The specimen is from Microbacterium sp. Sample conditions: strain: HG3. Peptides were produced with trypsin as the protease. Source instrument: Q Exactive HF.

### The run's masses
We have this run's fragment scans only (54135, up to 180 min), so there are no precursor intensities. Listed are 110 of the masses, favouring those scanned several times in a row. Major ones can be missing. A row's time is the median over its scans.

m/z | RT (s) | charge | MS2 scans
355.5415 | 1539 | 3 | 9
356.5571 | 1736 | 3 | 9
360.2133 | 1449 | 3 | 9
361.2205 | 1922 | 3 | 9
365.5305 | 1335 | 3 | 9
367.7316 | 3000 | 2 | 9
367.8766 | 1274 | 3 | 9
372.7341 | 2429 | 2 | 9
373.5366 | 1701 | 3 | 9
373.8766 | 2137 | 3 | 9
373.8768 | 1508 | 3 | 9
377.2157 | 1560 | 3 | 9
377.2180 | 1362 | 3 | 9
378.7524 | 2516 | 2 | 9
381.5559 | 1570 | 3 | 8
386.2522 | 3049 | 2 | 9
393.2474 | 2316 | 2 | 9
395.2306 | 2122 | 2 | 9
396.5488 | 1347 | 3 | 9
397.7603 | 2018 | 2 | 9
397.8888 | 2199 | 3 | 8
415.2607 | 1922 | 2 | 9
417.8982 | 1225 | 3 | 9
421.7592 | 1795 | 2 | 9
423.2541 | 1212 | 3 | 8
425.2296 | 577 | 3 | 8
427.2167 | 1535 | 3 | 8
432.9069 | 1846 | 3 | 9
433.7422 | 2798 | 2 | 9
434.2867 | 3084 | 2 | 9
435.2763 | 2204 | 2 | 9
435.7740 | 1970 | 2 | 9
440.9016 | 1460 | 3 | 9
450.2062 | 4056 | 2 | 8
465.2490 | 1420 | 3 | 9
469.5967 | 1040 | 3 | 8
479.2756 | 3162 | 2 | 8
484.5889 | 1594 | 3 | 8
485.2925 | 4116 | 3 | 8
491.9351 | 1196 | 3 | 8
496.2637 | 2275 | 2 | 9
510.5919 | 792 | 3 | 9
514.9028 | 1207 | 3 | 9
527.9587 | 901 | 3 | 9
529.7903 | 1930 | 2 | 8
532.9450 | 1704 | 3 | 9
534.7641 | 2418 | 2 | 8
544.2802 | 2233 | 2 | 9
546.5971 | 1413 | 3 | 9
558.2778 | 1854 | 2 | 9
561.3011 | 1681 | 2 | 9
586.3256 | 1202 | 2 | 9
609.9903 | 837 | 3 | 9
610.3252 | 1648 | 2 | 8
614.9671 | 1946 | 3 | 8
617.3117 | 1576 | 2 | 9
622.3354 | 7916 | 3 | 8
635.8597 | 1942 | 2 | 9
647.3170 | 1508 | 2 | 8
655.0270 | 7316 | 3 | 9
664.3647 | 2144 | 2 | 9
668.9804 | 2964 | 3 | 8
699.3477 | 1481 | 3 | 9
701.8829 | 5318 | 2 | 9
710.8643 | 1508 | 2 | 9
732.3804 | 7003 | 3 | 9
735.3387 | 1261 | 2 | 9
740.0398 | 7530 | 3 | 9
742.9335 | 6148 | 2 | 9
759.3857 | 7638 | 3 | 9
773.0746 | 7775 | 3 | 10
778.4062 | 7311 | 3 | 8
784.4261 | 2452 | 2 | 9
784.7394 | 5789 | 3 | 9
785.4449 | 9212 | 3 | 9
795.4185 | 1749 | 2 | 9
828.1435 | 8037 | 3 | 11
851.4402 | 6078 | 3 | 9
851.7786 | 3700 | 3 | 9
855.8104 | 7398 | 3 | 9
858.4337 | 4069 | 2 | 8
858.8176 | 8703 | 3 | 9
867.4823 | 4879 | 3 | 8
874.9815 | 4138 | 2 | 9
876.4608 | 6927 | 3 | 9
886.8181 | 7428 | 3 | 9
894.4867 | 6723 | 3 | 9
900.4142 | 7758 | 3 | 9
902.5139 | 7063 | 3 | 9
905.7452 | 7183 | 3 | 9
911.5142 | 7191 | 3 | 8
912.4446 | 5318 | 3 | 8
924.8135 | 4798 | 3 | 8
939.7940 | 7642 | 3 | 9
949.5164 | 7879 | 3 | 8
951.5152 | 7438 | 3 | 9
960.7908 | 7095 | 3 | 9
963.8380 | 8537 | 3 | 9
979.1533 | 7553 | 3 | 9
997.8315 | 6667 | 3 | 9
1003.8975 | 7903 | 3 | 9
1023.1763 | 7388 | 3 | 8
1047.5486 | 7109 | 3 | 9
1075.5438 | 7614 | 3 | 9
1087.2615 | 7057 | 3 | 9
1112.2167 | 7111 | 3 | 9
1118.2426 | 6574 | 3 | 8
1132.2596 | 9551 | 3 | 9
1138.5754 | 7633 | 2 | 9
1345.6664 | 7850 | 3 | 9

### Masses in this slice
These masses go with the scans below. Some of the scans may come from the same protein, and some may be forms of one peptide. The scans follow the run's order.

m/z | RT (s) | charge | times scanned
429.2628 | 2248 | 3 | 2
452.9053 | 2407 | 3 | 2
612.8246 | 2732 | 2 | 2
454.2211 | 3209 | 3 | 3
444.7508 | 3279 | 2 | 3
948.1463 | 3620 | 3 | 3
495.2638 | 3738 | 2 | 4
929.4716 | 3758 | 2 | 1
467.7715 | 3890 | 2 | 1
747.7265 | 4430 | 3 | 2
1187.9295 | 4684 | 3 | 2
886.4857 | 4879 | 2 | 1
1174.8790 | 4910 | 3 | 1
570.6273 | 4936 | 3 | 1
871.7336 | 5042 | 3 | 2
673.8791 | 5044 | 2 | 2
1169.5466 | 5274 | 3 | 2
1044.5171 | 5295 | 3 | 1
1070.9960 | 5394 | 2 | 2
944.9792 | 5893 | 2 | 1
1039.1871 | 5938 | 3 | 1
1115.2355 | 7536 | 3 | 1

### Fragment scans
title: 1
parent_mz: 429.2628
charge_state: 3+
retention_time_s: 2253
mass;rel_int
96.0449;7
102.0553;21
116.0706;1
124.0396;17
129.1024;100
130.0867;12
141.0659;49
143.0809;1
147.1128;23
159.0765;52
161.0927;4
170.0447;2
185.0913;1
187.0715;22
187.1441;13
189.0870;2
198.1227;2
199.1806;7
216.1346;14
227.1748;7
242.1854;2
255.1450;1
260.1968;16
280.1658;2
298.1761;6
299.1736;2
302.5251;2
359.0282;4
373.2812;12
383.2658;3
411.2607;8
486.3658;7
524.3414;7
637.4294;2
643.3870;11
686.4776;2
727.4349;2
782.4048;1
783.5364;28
Top candidate: GETSKPSLIILK [0.99]
Source protein: a variant or close relative of Transketolase (MLI01_27340, A0A4Y4BAK9, Microbacterium maritypicum)
Peak assignments:
immonium E	102.0553
y1-H2O	129.1024
y1-NH3	130.0867
y1	147.1128
a2	159.0765
int. TS-CO	161.0927
int. PS	185.0913
b2	187.0715
y3^2	187.1441
int. TS	189.0870
int. SK-H2O	198.1227
int. LI-CO	199.1806
int. SK	216.1346
int. LI	227.1748
y2-H2O	242.1854
y2	260.1968
int. PSL-H2O	280.1658
int. PSL	298.1761
y3	373.2812
y7-H2O^2	383.2658
int. PSLI	411.2607
y4	486.3658
int. PSLII	524.3414
int. PSLIIL	637.4294
prec^2	643.3870
y6	686.4776
b8-H2O	782.4048
y7	783.5364

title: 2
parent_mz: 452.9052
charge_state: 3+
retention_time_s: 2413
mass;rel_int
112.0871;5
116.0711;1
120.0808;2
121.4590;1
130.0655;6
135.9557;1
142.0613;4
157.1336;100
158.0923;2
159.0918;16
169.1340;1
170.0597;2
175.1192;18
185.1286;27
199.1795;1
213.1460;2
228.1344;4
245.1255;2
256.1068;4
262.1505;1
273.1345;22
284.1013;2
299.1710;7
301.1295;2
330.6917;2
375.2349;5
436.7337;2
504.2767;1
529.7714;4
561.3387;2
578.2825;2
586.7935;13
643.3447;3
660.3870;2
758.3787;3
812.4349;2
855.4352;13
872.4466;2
Top candidate: ALNWPDRELSR [0.99]
Source protein: SGNH/GDSL hydrolase family protein (PWF71_08345, A0AAJ5VEG2, Microbacterium maritypicum)
Peak assignments:
immonium R-NH3	112.0871
a2	157.1336
y1-NH3	158.0923
immonium W	159.0918
y1	175.1192
b2	185.1286
int. LN	228.1344
y2-NH3	245.1255
y2	262.1505
int. NW-CO	273.1345
b3	299.1710
int. NW	301.1295
y5^2	330.6917
y3	375.2349
y7^2	436.7337
y4	504.2767
y8^2	529.7714
y9-NH3^2	578.2825
y9^2	586.7935
y6-NH3	758.3787
y7-NH3	855.4352

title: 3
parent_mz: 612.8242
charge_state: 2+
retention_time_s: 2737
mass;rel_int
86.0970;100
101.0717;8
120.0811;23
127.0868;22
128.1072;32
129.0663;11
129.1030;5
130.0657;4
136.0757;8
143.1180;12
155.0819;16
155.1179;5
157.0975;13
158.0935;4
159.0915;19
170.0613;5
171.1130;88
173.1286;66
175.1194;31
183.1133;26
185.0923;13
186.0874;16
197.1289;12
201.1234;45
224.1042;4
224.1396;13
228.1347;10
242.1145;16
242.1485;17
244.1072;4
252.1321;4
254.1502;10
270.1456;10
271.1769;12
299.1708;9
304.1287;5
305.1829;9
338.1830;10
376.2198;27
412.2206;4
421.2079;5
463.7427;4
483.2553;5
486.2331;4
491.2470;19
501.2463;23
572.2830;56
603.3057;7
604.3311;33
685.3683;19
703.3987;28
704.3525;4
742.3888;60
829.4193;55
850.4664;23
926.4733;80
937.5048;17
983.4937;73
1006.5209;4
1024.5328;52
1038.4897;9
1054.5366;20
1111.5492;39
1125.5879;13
Top candidate: LGAGPSGLAYYR [0.99]
Source protein: SGNH/GDSL hydrolase family protein (PWF71_08345, A0AAJ5VEG2, Microbacterium maritypicum)
Peak assignments:
immonium L/I	86.0970
int. GA-CO	101.0717
int. GP-CO	127.0868
int. GA	129.0663
immonium Y	136.0757
a2	143.1180
int. GP	155.0819
int. PS-CO	157.0975
y1-NH3	158.0935
b2	171.1130
y1	175.1194
int. PS	185.0923
int. GAG	186.0874
int. GPS-H2O	224.1042
b3-H2O	224.1396
int. GPS	242.1145
b3	242.1485
a4	271.1769
b4	299.1708
y2	338.1830
y8^2	463.7427
b6	483.2553
y3	501.2463
y4	572.2830
y5	685.3683
y6	742.3888
y7	829.4193
y8	926.4733
y9	983.4937
y10	1054.5366
y11	1111.5492

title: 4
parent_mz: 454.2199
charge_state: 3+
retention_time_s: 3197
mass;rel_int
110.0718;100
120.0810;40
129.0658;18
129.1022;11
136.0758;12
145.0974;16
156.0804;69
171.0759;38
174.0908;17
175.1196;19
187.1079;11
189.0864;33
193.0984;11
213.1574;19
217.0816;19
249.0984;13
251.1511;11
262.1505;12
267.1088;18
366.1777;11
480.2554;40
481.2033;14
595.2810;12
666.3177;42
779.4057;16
Top candidate: TDVEHIADAFSR [0.99]
Source protein: SGNH/GDSL hydrolase family protein (PWF71_08345, A0AAJ5VEG2, Microbacterium maritypicum)
Peak assignments:
immonium H	110.0718
immonium F	120.0810
y1	175.1196
a2	189.0864
b2	217.0816
int. EH-H2O	249.0984
int. HI	251.1511
y2	262.1505
int. EH	267.1088
int. VEH	366.1777
y4	480.2554
int. DVEH	481.2033
y5	595.2810
y6	666.3177
y7	779.4057

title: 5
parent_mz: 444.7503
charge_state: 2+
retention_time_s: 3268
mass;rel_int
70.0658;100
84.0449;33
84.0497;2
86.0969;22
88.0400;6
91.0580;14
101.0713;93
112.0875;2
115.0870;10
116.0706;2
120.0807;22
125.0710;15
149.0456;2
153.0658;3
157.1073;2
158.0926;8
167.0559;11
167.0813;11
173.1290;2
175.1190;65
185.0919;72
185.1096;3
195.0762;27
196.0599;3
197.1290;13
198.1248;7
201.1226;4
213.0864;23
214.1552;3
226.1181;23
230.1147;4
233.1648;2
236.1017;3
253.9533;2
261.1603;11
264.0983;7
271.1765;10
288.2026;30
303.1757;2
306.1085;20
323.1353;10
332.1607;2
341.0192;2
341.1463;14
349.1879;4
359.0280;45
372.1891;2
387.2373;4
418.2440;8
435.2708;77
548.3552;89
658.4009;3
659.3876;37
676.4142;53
Top candidate: DPQIFLR [0.99]
Source protein: Fumarylacetoacetate hydrolase family protein (PWF71_09760, A0AAJ5V8H9, Microbacterium maritypicum)
Peak assignments:
immonium P	70.0658
immonium Q-NH3	84.0449
immonium L/I	86.0969
a1	88.0400
immonium Q	101.0713
immonium R-NH3	112.0875
immonium F	120.0807
y1-H2O	157.1073
y1-NH3	158.0926
y1	175.1190
a2	185.0919
b2-H2O	195.0762
int. PQ-CO	198.1248
b2	213.0864
int. PQ	226.1181
int. IF-CO	233.1648
int. IF	261.1603
y2-NH3	271.1765
y2	288.2026
b3-H2O	323.1353
b3	341.1463
y6^2	387.2373
y3-NH3	418.2440
y3	435.2708
y4	548.3552
y5-NH3	659.3876
y5	676.4142

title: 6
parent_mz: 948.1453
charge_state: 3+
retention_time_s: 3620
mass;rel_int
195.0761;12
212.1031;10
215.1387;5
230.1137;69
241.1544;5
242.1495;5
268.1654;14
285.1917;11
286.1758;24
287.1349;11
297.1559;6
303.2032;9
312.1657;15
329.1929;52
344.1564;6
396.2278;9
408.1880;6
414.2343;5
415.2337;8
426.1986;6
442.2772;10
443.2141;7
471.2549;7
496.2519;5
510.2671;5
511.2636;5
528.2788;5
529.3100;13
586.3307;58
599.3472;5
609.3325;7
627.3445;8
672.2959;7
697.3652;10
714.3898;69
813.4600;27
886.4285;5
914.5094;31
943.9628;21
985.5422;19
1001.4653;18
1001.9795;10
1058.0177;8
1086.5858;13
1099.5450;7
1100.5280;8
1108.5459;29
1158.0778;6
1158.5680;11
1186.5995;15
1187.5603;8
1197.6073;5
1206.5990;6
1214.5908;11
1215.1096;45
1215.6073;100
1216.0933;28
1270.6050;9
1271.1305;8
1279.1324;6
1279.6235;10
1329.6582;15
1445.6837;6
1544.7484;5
Top candidate: AITQGGVTLDGERVDDETATVQGSLPGR [0.99]
Peak assignments:
int. TQ-H2O	212.1031
int. IT	215.1387
int. TQ	230.1137
b3-H2O	268.1654
b3	286.1758
int. TQG	287.1349
y3-NH3	312.1657
y3	329.1929
int. TQGG	344.1564
b4-H2O	396.2278
b4	414.2343
y4	442.2772
b5	471.2549
b6-H2O	510.2671
b6	528.2788
y5	529.3100
y6	586.3307
a7	599.3472
b7-H2O	609.3325
b7	627.3445
y7-NH3	697.3652
y7	714.3898
y8	813.4600
y9	914.5094
y18^2	943.9628
y10	985.5422
y19^2	1001.4653
y20^2	1058.0177
y11	1086.5858
y21-H2O^2	1099.5450
y21^2	1108.5459
y22^2	1158.0778
y23^2	1186.5995
y12-H2O	1197.6073
y24-NH3^2	1206.5990
y24^2	1215.1096
y24^2 M+1	1215.6073
y25-NH3^2	1270.6050
y25^2	1279.1324
y25^2 M+1	1279.6235
y26^2	1329.6582
y14	1445.6837
y15	1544.7484

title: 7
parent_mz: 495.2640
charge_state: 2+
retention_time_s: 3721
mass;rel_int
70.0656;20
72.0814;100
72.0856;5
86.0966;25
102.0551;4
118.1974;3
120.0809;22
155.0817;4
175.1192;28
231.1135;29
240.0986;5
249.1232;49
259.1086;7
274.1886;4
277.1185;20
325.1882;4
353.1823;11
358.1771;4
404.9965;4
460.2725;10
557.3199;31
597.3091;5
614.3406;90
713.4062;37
Top candidate: EFVGPWVR [0.99]
Source protein: SGNH/GDSL hydrolase family protein (PWF71_08345, A0AAJ5VEG2, Microbacterium maritypicum)
Peak assignments:
immonium P	70.0656
immonium V	72.0814
a1	102.0551
immonium F	120.0809
int. GP	155.0817
y1	175.1192
a2	249.1232
b2-H2O	259.1086
y2	274.1886
b2	277.1185
b3-H2O	358.1771
y4	557.3199
y5-NH3	597.3091
y5	614.3406
y6	713.4062

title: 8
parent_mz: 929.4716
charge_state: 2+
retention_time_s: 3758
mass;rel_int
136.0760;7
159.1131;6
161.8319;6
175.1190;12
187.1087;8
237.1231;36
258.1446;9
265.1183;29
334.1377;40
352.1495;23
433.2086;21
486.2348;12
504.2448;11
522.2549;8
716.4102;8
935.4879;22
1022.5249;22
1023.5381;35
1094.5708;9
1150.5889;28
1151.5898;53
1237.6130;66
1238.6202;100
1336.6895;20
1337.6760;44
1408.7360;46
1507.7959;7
Top candidate: TYSVAVSGASGYAGGEILR [0.90]
Source protein: N-acetyl-gamma-glutamyl-phosphate reductase (argC, A0ACD4BA41, Microbacterium maritypicum)
Peak assignments:
immonium Y	136.0760
int. SV-CO	159.1131
y1	175.1190
int. SV	187.1087
a2	237.1231
int. SVA	258.1446
b2	265.1183
b3-H2O	334.1377
b3	352.1495
b4-H2O	433.2086
b5-H2O	504.2448
b5	522.2549
y9	935.4879
y10	1022.5249
y12	1150.5889
y13	1237.6130
y13 M+1	1238.6202
y14	1336.6895

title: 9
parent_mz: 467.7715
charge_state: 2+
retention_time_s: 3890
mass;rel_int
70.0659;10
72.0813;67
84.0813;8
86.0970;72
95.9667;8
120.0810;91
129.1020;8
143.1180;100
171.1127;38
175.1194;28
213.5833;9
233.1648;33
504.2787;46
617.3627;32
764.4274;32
Top candidate: AVFLDLTR [0.99]
Peak assignments:
immonium V	72.0813
immonium L/I	86.0970
immonium F	120.0810
a2	143.1180
b2	171.1127
y1	175.1194
y4	504.2787
y5	617.3627
y6	764.4274

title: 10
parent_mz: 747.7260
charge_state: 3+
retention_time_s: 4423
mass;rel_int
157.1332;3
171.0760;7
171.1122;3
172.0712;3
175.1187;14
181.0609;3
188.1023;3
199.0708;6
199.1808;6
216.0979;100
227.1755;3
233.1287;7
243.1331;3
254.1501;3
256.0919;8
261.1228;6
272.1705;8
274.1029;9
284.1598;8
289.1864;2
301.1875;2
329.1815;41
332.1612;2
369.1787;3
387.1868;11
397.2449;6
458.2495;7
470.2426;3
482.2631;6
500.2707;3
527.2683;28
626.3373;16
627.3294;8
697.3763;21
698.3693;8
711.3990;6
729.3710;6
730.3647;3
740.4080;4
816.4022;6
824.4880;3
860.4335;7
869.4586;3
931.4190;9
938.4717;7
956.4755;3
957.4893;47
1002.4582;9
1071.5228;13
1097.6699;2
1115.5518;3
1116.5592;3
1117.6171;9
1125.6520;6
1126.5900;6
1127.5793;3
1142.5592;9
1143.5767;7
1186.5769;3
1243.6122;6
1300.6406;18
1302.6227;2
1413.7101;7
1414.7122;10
Top candidate: TNLLGSEILGTANPYAVGGTHR [0.99]
Source protein: N-acetyl-gamma-glutamyl-phosphate reductase (argC, A0ACD4BA41, Microbacterium maritypicum)
Peak assignments:
int. LG	171.1122
y1	175.1187
a2	188.1023
b2-NH3	199.0708
int. LL-CO	199.1808
b2	216.0979
int. LL	227.1755
int. PY-CO	233.1287
int. EI	243.1331
int. GSE-H2O	256.0919
int. PY	261.1228
int. GSE	274.1029
a3	301.1875
b3	329.1815
int. PYA	332.1612
int. LGSE	387.1868
y4	470.2426
b5-NH3	482.2631
y5	527.2683
y6	626.3373
y7	697.3763
y14-H2O^2	698.3693
y8	860.4335
y9	957.4893
y10	1071.5228
y11	1142.5592
y12	1243.6122
y13	1300.6406
y14	1413.7101
y14 M+1	1414.7122

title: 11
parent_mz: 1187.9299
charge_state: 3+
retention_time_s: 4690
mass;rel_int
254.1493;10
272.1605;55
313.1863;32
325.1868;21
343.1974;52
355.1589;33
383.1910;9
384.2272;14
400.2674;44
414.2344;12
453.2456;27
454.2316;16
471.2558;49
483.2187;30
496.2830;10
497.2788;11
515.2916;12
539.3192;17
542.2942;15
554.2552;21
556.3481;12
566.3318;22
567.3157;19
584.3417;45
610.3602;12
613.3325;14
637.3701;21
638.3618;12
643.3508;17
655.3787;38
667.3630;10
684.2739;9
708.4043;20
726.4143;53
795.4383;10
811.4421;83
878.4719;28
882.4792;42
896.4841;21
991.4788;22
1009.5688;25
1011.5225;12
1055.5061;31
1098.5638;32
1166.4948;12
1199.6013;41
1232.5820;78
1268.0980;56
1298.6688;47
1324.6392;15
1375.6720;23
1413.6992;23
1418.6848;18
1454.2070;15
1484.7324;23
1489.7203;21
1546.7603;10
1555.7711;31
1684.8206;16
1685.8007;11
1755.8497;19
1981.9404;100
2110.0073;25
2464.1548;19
Top candidate: SALAQIAASTIAPAADGAPEAEAADVTSEAPAGADRPK [0.99]
Peak assignments:
b3-H2O	254.1493
b3	272.1605
int. LAQ	313.1863
b4-H2O	325.1868
b4	343.1974
int. PAAD	355.1589
int. ALAQ	384.2272
y3	400.2674
b5-H2O	453.2456
b5-NH3	454.2316
b5	471.2558
int. PAADGA	483.2187
y4-H2O	497.2788
y4	515.2916
a6	556.3481
b6-H2O	566.3318
b6-NH3	567.3157
b6	584.3417
b7-H2O	637.3701
y6	643.3508
b7	655.3787
b8-H2O	708.4043
b8	726.4143
b9-H2O	795.4383
y8	811.4421
y9	882.4792
b10-H2O	896.4841
y20^2	991.4788
b11-H2O	1009.5688
y10	1011.5225
y22^2	1055.5061
y11	1098.5638
y12	1199.6013
y26^2	1232.5820
y27^2	1268.0980
y13	1298.6688
y28^2	1324.6392
y14	1413.6992
y30^2	1418.6848
y31^2	1454.2070
y15	1484.7324
y32^2	1489.7203
y16	1555.7711
y17	1684.8206
y18	1755.8497
y20	1981.9404
y22	2110.0073
y26	2464.1548

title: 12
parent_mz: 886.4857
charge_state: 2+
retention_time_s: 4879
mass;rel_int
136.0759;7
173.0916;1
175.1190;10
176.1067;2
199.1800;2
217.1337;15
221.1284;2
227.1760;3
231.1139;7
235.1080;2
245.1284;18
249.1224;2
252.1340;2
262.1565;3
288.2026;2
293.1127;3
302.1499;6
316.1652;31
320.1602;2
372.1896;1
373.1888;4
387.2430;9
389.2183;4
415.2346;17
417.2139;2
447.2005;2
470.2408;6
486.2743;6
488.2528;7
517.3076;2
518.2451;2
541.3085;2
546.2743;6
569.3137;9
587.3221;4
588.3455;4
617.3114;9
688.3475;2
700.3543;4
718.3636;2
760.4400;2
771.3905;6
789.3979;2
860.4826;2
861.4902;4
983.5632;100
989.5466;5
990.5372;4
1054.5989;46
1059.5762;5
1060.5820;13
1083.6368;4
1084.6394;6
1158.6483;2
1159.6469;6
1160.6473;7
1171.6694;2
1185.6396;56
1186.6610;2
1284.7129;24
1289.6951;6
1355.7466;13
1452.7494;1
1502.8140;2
Top candidate: ATPFAVMAPAQVAGSVVR [0.90]
Peak assignments:
b2	173.0916
y1	175.1190
int. PF-CO	217.1337
int. VM	231.1139
int. PF	245.1284
b3-H2O	252.1340
int. PFA	316.1652
int. AVMA	373.1888
a4	389.2183
int. PFAV	415.2346
b4	417.2139
b5-H2O	470.2408
b5	488.2528
y5	517.3076
int. PFAVM	546.2743
b6-H2O	569.3137
b6	587.3221
y6	588.3455
int. PFAVMA	617.3114
b7-H2O	700.3543
b7	718.3636
b8-H2O	771.3905
b8	789.3979
y10	983.5632
y11	1054.5989
y12	1185.6396
y13	1284.7129
y14	1355.7466
y15	1502.8140

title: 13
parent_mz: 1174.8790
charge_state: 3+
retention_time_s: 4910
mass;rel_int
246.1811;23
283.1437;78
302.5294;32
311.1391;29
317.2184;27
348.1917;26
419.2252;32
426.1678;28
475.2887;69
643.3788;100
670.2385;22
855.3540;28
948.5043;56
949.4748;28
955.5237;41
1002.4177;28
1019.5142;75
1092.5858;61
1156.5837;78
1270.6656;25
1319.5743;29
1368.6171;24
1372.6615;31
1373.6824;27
Top candidate: FYDEDKGFGFIASDDGQDVFLHASAM[+15.9949]PAGTAVK [0.90]
Peak assignments:
y2	246.1811
a2	283.1437
b2	311.1391
y3	317.2184
b3	426.1678
y5	475.2887
y7	643.3788
b5	670.2385
b7	855.3540
y11-CH4SO	955.5237
b8	1002.4177
y11	1019.5142
y12-CH4SO	1092.5858
y12	1156.5837

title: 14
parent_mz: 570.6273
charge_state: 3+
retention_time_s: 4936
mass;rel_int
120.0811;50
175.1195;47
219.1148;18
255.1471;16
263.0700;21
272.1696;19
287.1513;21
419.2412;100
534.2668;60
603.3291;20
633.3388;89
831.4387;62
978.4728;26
Top candidate: FRIGELDM[+15.9949]VVDFPR [0.99]
Source protein: Iron-sulfur cluster-binding protein, RIESKE family (F6W70_08500, A0A4Y4B5T9, Microbacterium maritypicum)
Peak assignments:
immonium F	120.0811
y1	175.1195
y2-NH3	255.1471
int. DM[+15.9949]	263.0700
y2	272.1696
b2-NH3	287.1513
y3	419.2412
y4	534.2668
b5	603.3291
y5	633.3388
b7	831.4387
b8	978.4728

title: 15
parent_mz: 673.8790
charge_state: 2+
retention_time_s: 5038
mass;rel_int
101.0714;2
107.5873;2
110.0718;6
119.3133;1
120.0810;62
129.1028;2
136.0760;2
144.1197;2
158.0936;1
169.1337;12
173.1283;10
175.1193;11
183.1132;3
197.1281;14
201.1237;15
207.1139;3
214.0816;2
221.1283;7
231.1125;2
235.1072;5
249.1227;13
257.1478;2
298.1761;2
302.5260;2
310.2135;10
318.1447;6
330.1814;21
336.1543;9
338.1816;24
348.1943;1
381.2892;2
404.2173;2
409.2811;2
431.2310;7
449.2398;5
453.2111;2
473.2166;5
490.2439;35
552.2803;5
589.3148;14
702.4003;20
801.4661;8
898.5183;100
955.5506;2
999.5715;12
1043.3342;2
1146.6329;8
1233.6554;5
Top candidate: ISFTPVLVPMSR [0.98]
Source protein: N-acetyl-gamma-glutamyl-phosphate reductase (argC, A0ACD4BA41, Microbacterium maritypicum)
Peak assignments:
immonium F	120.0810
y1-NH3	158.0936
int. PV-CO	169.1337
a2	173.1283
y1	175.1193
b2-H2O	183.1132
int. PV	197.1281
b2	201.1237
int. SF-CO	207.1139
int. FT-CO	221.1283
int. FT-H2O	231.1125
int. SF	235.1072
int. FT	249.1227
int. TPV	298.1761
int. PVL	310.2135
int. SFT-H2O	318.1447
b3-H2O	330.1814
int. SFT	336.1543
b3	348.1943
int. PVLV	409.2811
b4-H2O	431.2310
b4	449.2398
y4-NH3	473.2166
y4	490.2439
y5	589.3148
y6	702.4003
y7	801.4661
y8	898.5183
y9	999.5715
y10	1146.6329
y11	1233.6554

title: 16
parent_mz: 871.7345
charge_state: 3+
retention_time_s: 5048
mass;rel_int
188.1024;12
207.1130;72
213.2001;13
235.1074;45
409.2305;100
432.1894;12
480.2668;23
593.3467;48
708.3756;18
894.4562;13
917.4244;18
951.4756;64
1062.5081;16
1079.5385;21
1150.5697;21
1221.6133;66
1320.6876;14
Top candidate: YANTYYSDEWVAAQGWDLAPHR [0.99]
Peak assignments:
a2	207.1130
b2	235.1074
y3	409.2305
b4-H2O	432.1894
y4	480.2668
y5	593.3467
y6	708.3756
y7	894.4562
y8	951.4756
y9-NH3	1062.5081
y9	1079.5385
y10	1150.5697
y11	1221.6133
y12	1320.6876

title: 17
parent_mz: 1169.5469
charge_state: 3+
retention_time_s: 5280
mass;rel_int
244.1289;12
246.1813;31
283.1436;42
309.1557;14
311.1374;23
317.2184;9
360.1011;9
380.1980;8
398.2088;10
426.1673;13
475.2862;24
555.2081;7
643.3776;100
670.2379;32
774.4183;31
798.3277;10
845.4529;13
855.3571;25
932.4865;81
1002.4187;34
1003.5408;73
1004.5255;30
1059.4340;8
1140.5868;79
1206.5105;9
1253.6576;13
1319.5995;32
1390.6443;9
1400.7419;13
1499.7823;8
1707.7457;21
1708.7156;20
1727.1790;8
Compared with scan 13, the neutral mass is about 16.00 Da lighter. Recurring here: that scan's b3, b5, b7, b8, y2, y3, y5 and y7. Moved by the same mass: that scan's y11 to 1003.5408, y12 to 1140.5868.
Top candidate: FYDEDKGFGFIASDDGQDVFLHASAMPAGTAVK [0.99]
Peak assignments:
int. DK	244.1289
y2	246.1813
a2	283.1436
b2	311.1374
y3	317.2184
int. DED	360.1011
b3	426.1673
y5	475.2862
b4	555.2081
y7	643.3776
b5	670.2379
y8	774.4183
b6	798.3277
y9	845.4529
b7	855.3571
y10	932.4865
b8	1002.4187
y11	1003.5408
b9	1059.4340
y12	1140.5868
b10	1206.5105
y13	1253.6576
b11	1319.5995
b12	1390.6443
y14	1400.7419
y15	1499.7823
b15	1707.7457

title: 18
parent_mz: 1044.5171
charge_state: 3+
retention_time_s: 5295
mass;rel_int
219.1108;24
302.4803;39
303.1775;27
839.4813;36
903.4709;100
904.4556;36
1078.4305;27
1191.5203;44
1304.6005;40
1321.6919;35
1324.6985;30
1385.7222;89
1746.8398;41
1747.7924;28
Top candidate: RC[+57.0215]DEEGVTMILLSGANPSGQLPM[+15.9949]GSLVQR [0.60]
Source protein: SGNH/GDSL hydrolase family protein (PWF71_08345, A0AAJ5VEG2, Microbacterium maritypicum), if the peptide is right
Peak assignments:
y2	303.1775
y8	903.4709
b9	1078.4305
b10	1191.5203
b11	1304.6005
y13	1385.7222

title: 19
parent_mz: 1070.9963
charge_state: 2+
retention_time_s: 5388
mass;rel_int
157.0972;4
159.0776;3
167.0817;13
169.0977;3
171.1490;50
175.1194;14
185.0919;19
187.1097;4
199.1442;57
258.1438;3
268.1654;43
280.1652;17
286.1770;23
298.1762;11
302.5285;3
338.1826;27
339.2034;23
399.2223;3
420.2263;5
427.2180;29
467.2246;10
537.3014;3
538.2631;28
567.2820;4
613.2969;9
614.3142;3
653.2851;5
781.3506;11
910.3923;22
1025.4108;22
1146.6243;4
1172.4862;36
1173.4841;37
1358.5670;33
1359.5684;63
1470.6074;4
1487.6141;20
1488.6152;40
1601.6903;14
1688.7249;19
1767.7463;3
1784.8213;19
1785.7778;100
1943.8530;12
Top candidate: VVSAPSLEWFDEQDAEYR [0.98]
Source protein: Transketolase (MLI01_27340, A0A4Y4BAK9, Microbacterium maritypicum)
Peak assignments:
int. PS-CO	157.0972
int. SA	159.0776
int. PS-H2O	167.0817
int. AP	169.0977
a2	171.1490
y1	175.1194
int. PS	185.0919
int. VS	187.1097
b2	199.1442
int. VSA	258.1438
b3-H2O	268.1654
int. PSL-H2O	280.1652
b3	286.1770
int. PSL	298.1762
y2	338.1826
b4-H2O	339.2034
int. PSLE	427.2180
y3	467.2246
y4	538.2631
int. PSLEW	613.2969
y5	653.2851
y6	781.3506
y7	910.3923
y8	1025.4108
y9	1172.4862
y9 M+1	1173.4841
y10	1358.5670
y11	1487.6141
y14-NH3	1767.7463

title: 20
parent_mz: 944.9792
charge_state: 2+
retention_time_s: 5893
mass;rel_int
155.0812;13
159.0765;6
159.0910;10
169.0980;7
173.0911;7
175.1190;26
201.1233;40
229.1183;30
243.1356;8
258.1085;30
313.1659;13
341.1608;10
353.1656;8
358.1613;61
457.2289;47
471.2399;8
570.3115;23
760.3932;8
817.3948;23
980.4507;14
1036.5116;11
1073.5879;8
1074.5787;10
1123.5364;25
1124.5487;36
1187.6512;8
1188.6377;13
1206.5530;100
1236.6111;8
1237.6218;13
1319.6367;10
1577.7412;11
Top candidate: DIEVLLPEYPTDDLEK [0.90]
Source protein: Iron-sulfur cluster-binding protein, RIESKE family (F6W70_08500, A0A4Y4B5T9, Microbacterium maritypicum)
Peak assignments:
a2	201.1233
b2	229.1183
int. IE	243.1356
b3	358.1613
b4	457.2289
b5	570.3115
y7	817.3948
y8	980.4507
y10	1206.5530
y11	1319.6367

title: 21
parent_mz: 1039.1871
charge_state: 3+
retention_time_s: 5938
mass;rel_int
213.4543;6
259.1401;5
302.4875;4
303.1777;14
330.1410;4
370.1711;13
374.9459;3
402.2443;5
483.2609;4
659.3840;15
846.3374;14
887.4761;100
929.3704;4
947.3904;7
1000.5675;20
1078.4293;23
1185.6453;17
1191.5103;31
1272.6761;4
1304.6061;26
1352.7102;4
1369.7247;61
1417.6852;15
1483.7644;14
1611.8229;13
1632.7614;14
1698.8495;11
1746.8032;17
Top candidate: RC[+57.0215]DEEGVTMILLSGANPSGQLPMGSLVQR [0.99]
Source protein: SGNH/GDSL hydrolase family protein (PWF71_08345, A0AAJ5VEG2, Microbacterium maritypicum)
Peak assignments:
y2	303.1777
int. SGAN	330.1410
int. ANPS	370.1711
y3	402.2443
y6	659.3840
b7	846.3374
y8	887.4761
b8-H2O	929.3704
b8	947.3904
y9	1000.5675
b9	1078.4293
y11	1185.6453
b10	1191.5103
y12	1272.6761
b11	1304.6061
y13-NH3	1352.7102
y13	1369.7247
b12	1417.6852
y14	1483.7644
y16	1611.8229
b15	1632.7614
y17	1698.8495
b16	1746.8032

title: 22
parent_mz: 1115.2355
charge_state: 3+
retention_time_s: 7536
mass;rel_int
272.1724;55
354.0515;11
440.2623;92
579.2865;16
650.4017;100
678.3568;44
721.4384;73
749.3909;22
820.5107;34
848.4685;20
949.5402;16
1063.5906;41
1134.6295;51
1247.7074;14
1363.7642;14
Top candidate: AGHDVVVAVSAMGDTTDELLDLANEVAPIPAPR [0.90]
Source protein: Aspartate kinase (NMQ05_13965, A0ACD4B3Z8, Microbacterium maritypicum)
Peak assignments:
y2	272.1724
y4	440.2623
b6	579.2865
y6	650.4017
b7	678.3568
y7	721.4384
b8	749.3909
y8	820.5107
b9	848.4685
y9	949.5402
y10	1063.5906
y11	1134.6295
y12	1247.7074

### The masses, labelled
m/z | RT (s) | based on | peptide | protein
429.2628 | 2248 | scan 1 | GETSKPSLIILK | a variant or close relative of Transketolase (A0A4Y4BAK9)
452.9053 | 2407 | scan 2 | ALNWPDRELSR | SGNH/GDSL hydrolase family protein (A0AAJ5VEG2)
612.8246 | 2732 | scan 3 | LGAGPSGLAYYR | SGNH/GDSL hydrolase family protein (A0AAJ5VEG2)
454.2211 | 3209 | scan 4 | TDVEHIADAFSR | SGNH/GDSL hydrolase family protein (A0AAJ5VEG2)
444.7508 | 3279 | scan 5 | DPQIFLR | Fumarylacetoacetate hydrolase family protein (A0AAJ5V8H9)
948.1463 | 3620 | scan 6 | AITQGGVTLDGERVDDETATVQGSLPGR | -
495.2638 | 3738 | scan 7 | EFVGPWVR | SGNH/GDSL hydrolase family protein (A0AAJ5VEG2)
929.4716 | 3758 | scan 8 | TYSVAVSGASGYAGGEILR | argC
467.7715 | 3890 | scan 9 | AVFLDLTR | -
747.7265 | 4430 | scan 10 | TNLLGSEILGTANPYAVGGTHR | argC
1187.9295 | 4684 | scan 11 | SALAQIAASTIAPAADGAPEAEAADVTSEAPAGADRPK | -
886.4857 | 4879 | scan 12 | ATPFAVMAPAQVAGSVVR | -
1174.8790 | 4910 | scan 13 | FYDEDKGFGFIASDDGQDVFLHASAM[+15.9949]PAGTAVK | -
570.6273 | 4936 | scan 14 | FRIGELDM[+15.9949]VVDFPR | Iron-sulfur cluster-binding protein, RIESKE family (A0A4Y4B5T9)
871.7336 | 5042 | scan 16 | YANTYYSDEWVAAQGWDLAPHR | -
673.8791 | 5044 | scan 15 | ISFTPVLVPMSR | argC
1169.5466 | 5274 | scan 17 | FYDEDKGFGFIASDDGQDVFLHASAMPAGTAVK | -
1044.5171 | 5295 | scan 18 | RC[+57.0215]DEEGVTMILLSGANPSGQLPM[+15.9949]GSLVQR (uncertain) | SGNH/GDSL hydrolase family protein (A0AAJ5VEG2), if the peptide is right
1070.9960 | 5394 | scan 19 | VVSAPSLEWFDEQDAEYR | Transketolase (A0A4Y4BAK9)
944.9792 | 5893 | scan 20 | DIEVLLPEYPTDDLEK | Iron-sulfur cluster-binding protein, RIESKE family (A0A4Y4B5T9)
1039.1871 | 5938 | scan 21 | RC[+57.0215]DEEGVTMILLSGANPSGQLPMGSLVQR | SGNH/GDSL hydrolase family protein (A0AAJ5VEG2)
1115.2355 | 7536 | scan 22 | AGHDVVVAVSAMGDTTDELLDLANEVAPIPAPR | Aspartate kinase (A0ACD4B3Z8)

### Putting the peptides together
- Scans 1 and 19: 2 peptides of Transketolase (MLI01_27340, A0A4Y4BAK9, Microbacterium maritypicum) or of its close relatives.
- Scans 2, 3, 4, 7 and 21: 5 peptides of SGNH/GDSL hydrolase family protein (PWF71_08345, A0AAJ5VEG2, Microbacterium maritypicum). These scans cover residues 90-101, 105-133, 155-165 and 207-226 of its 251 residues. Scan 18 may belong here too.
- Scans 8, 10 and 15: 3 peptides of N-acetyl-gamma-glutamyl-phosphate reductase (argC, A0ACD4BA41, Microbacterium maritypicum). These scans cover residues 2-20, 190-211 and 233-244 of its 350 residues.
- Scans 14 and 20: 2 peptides of Iron-sulfur cluster-binding protein, RIESKE family (F6W70_08500, A0A4Y4B5T9, Microbacterium maritypicum). These scans cover residues 77-92 and 357-370 of its 525 residues.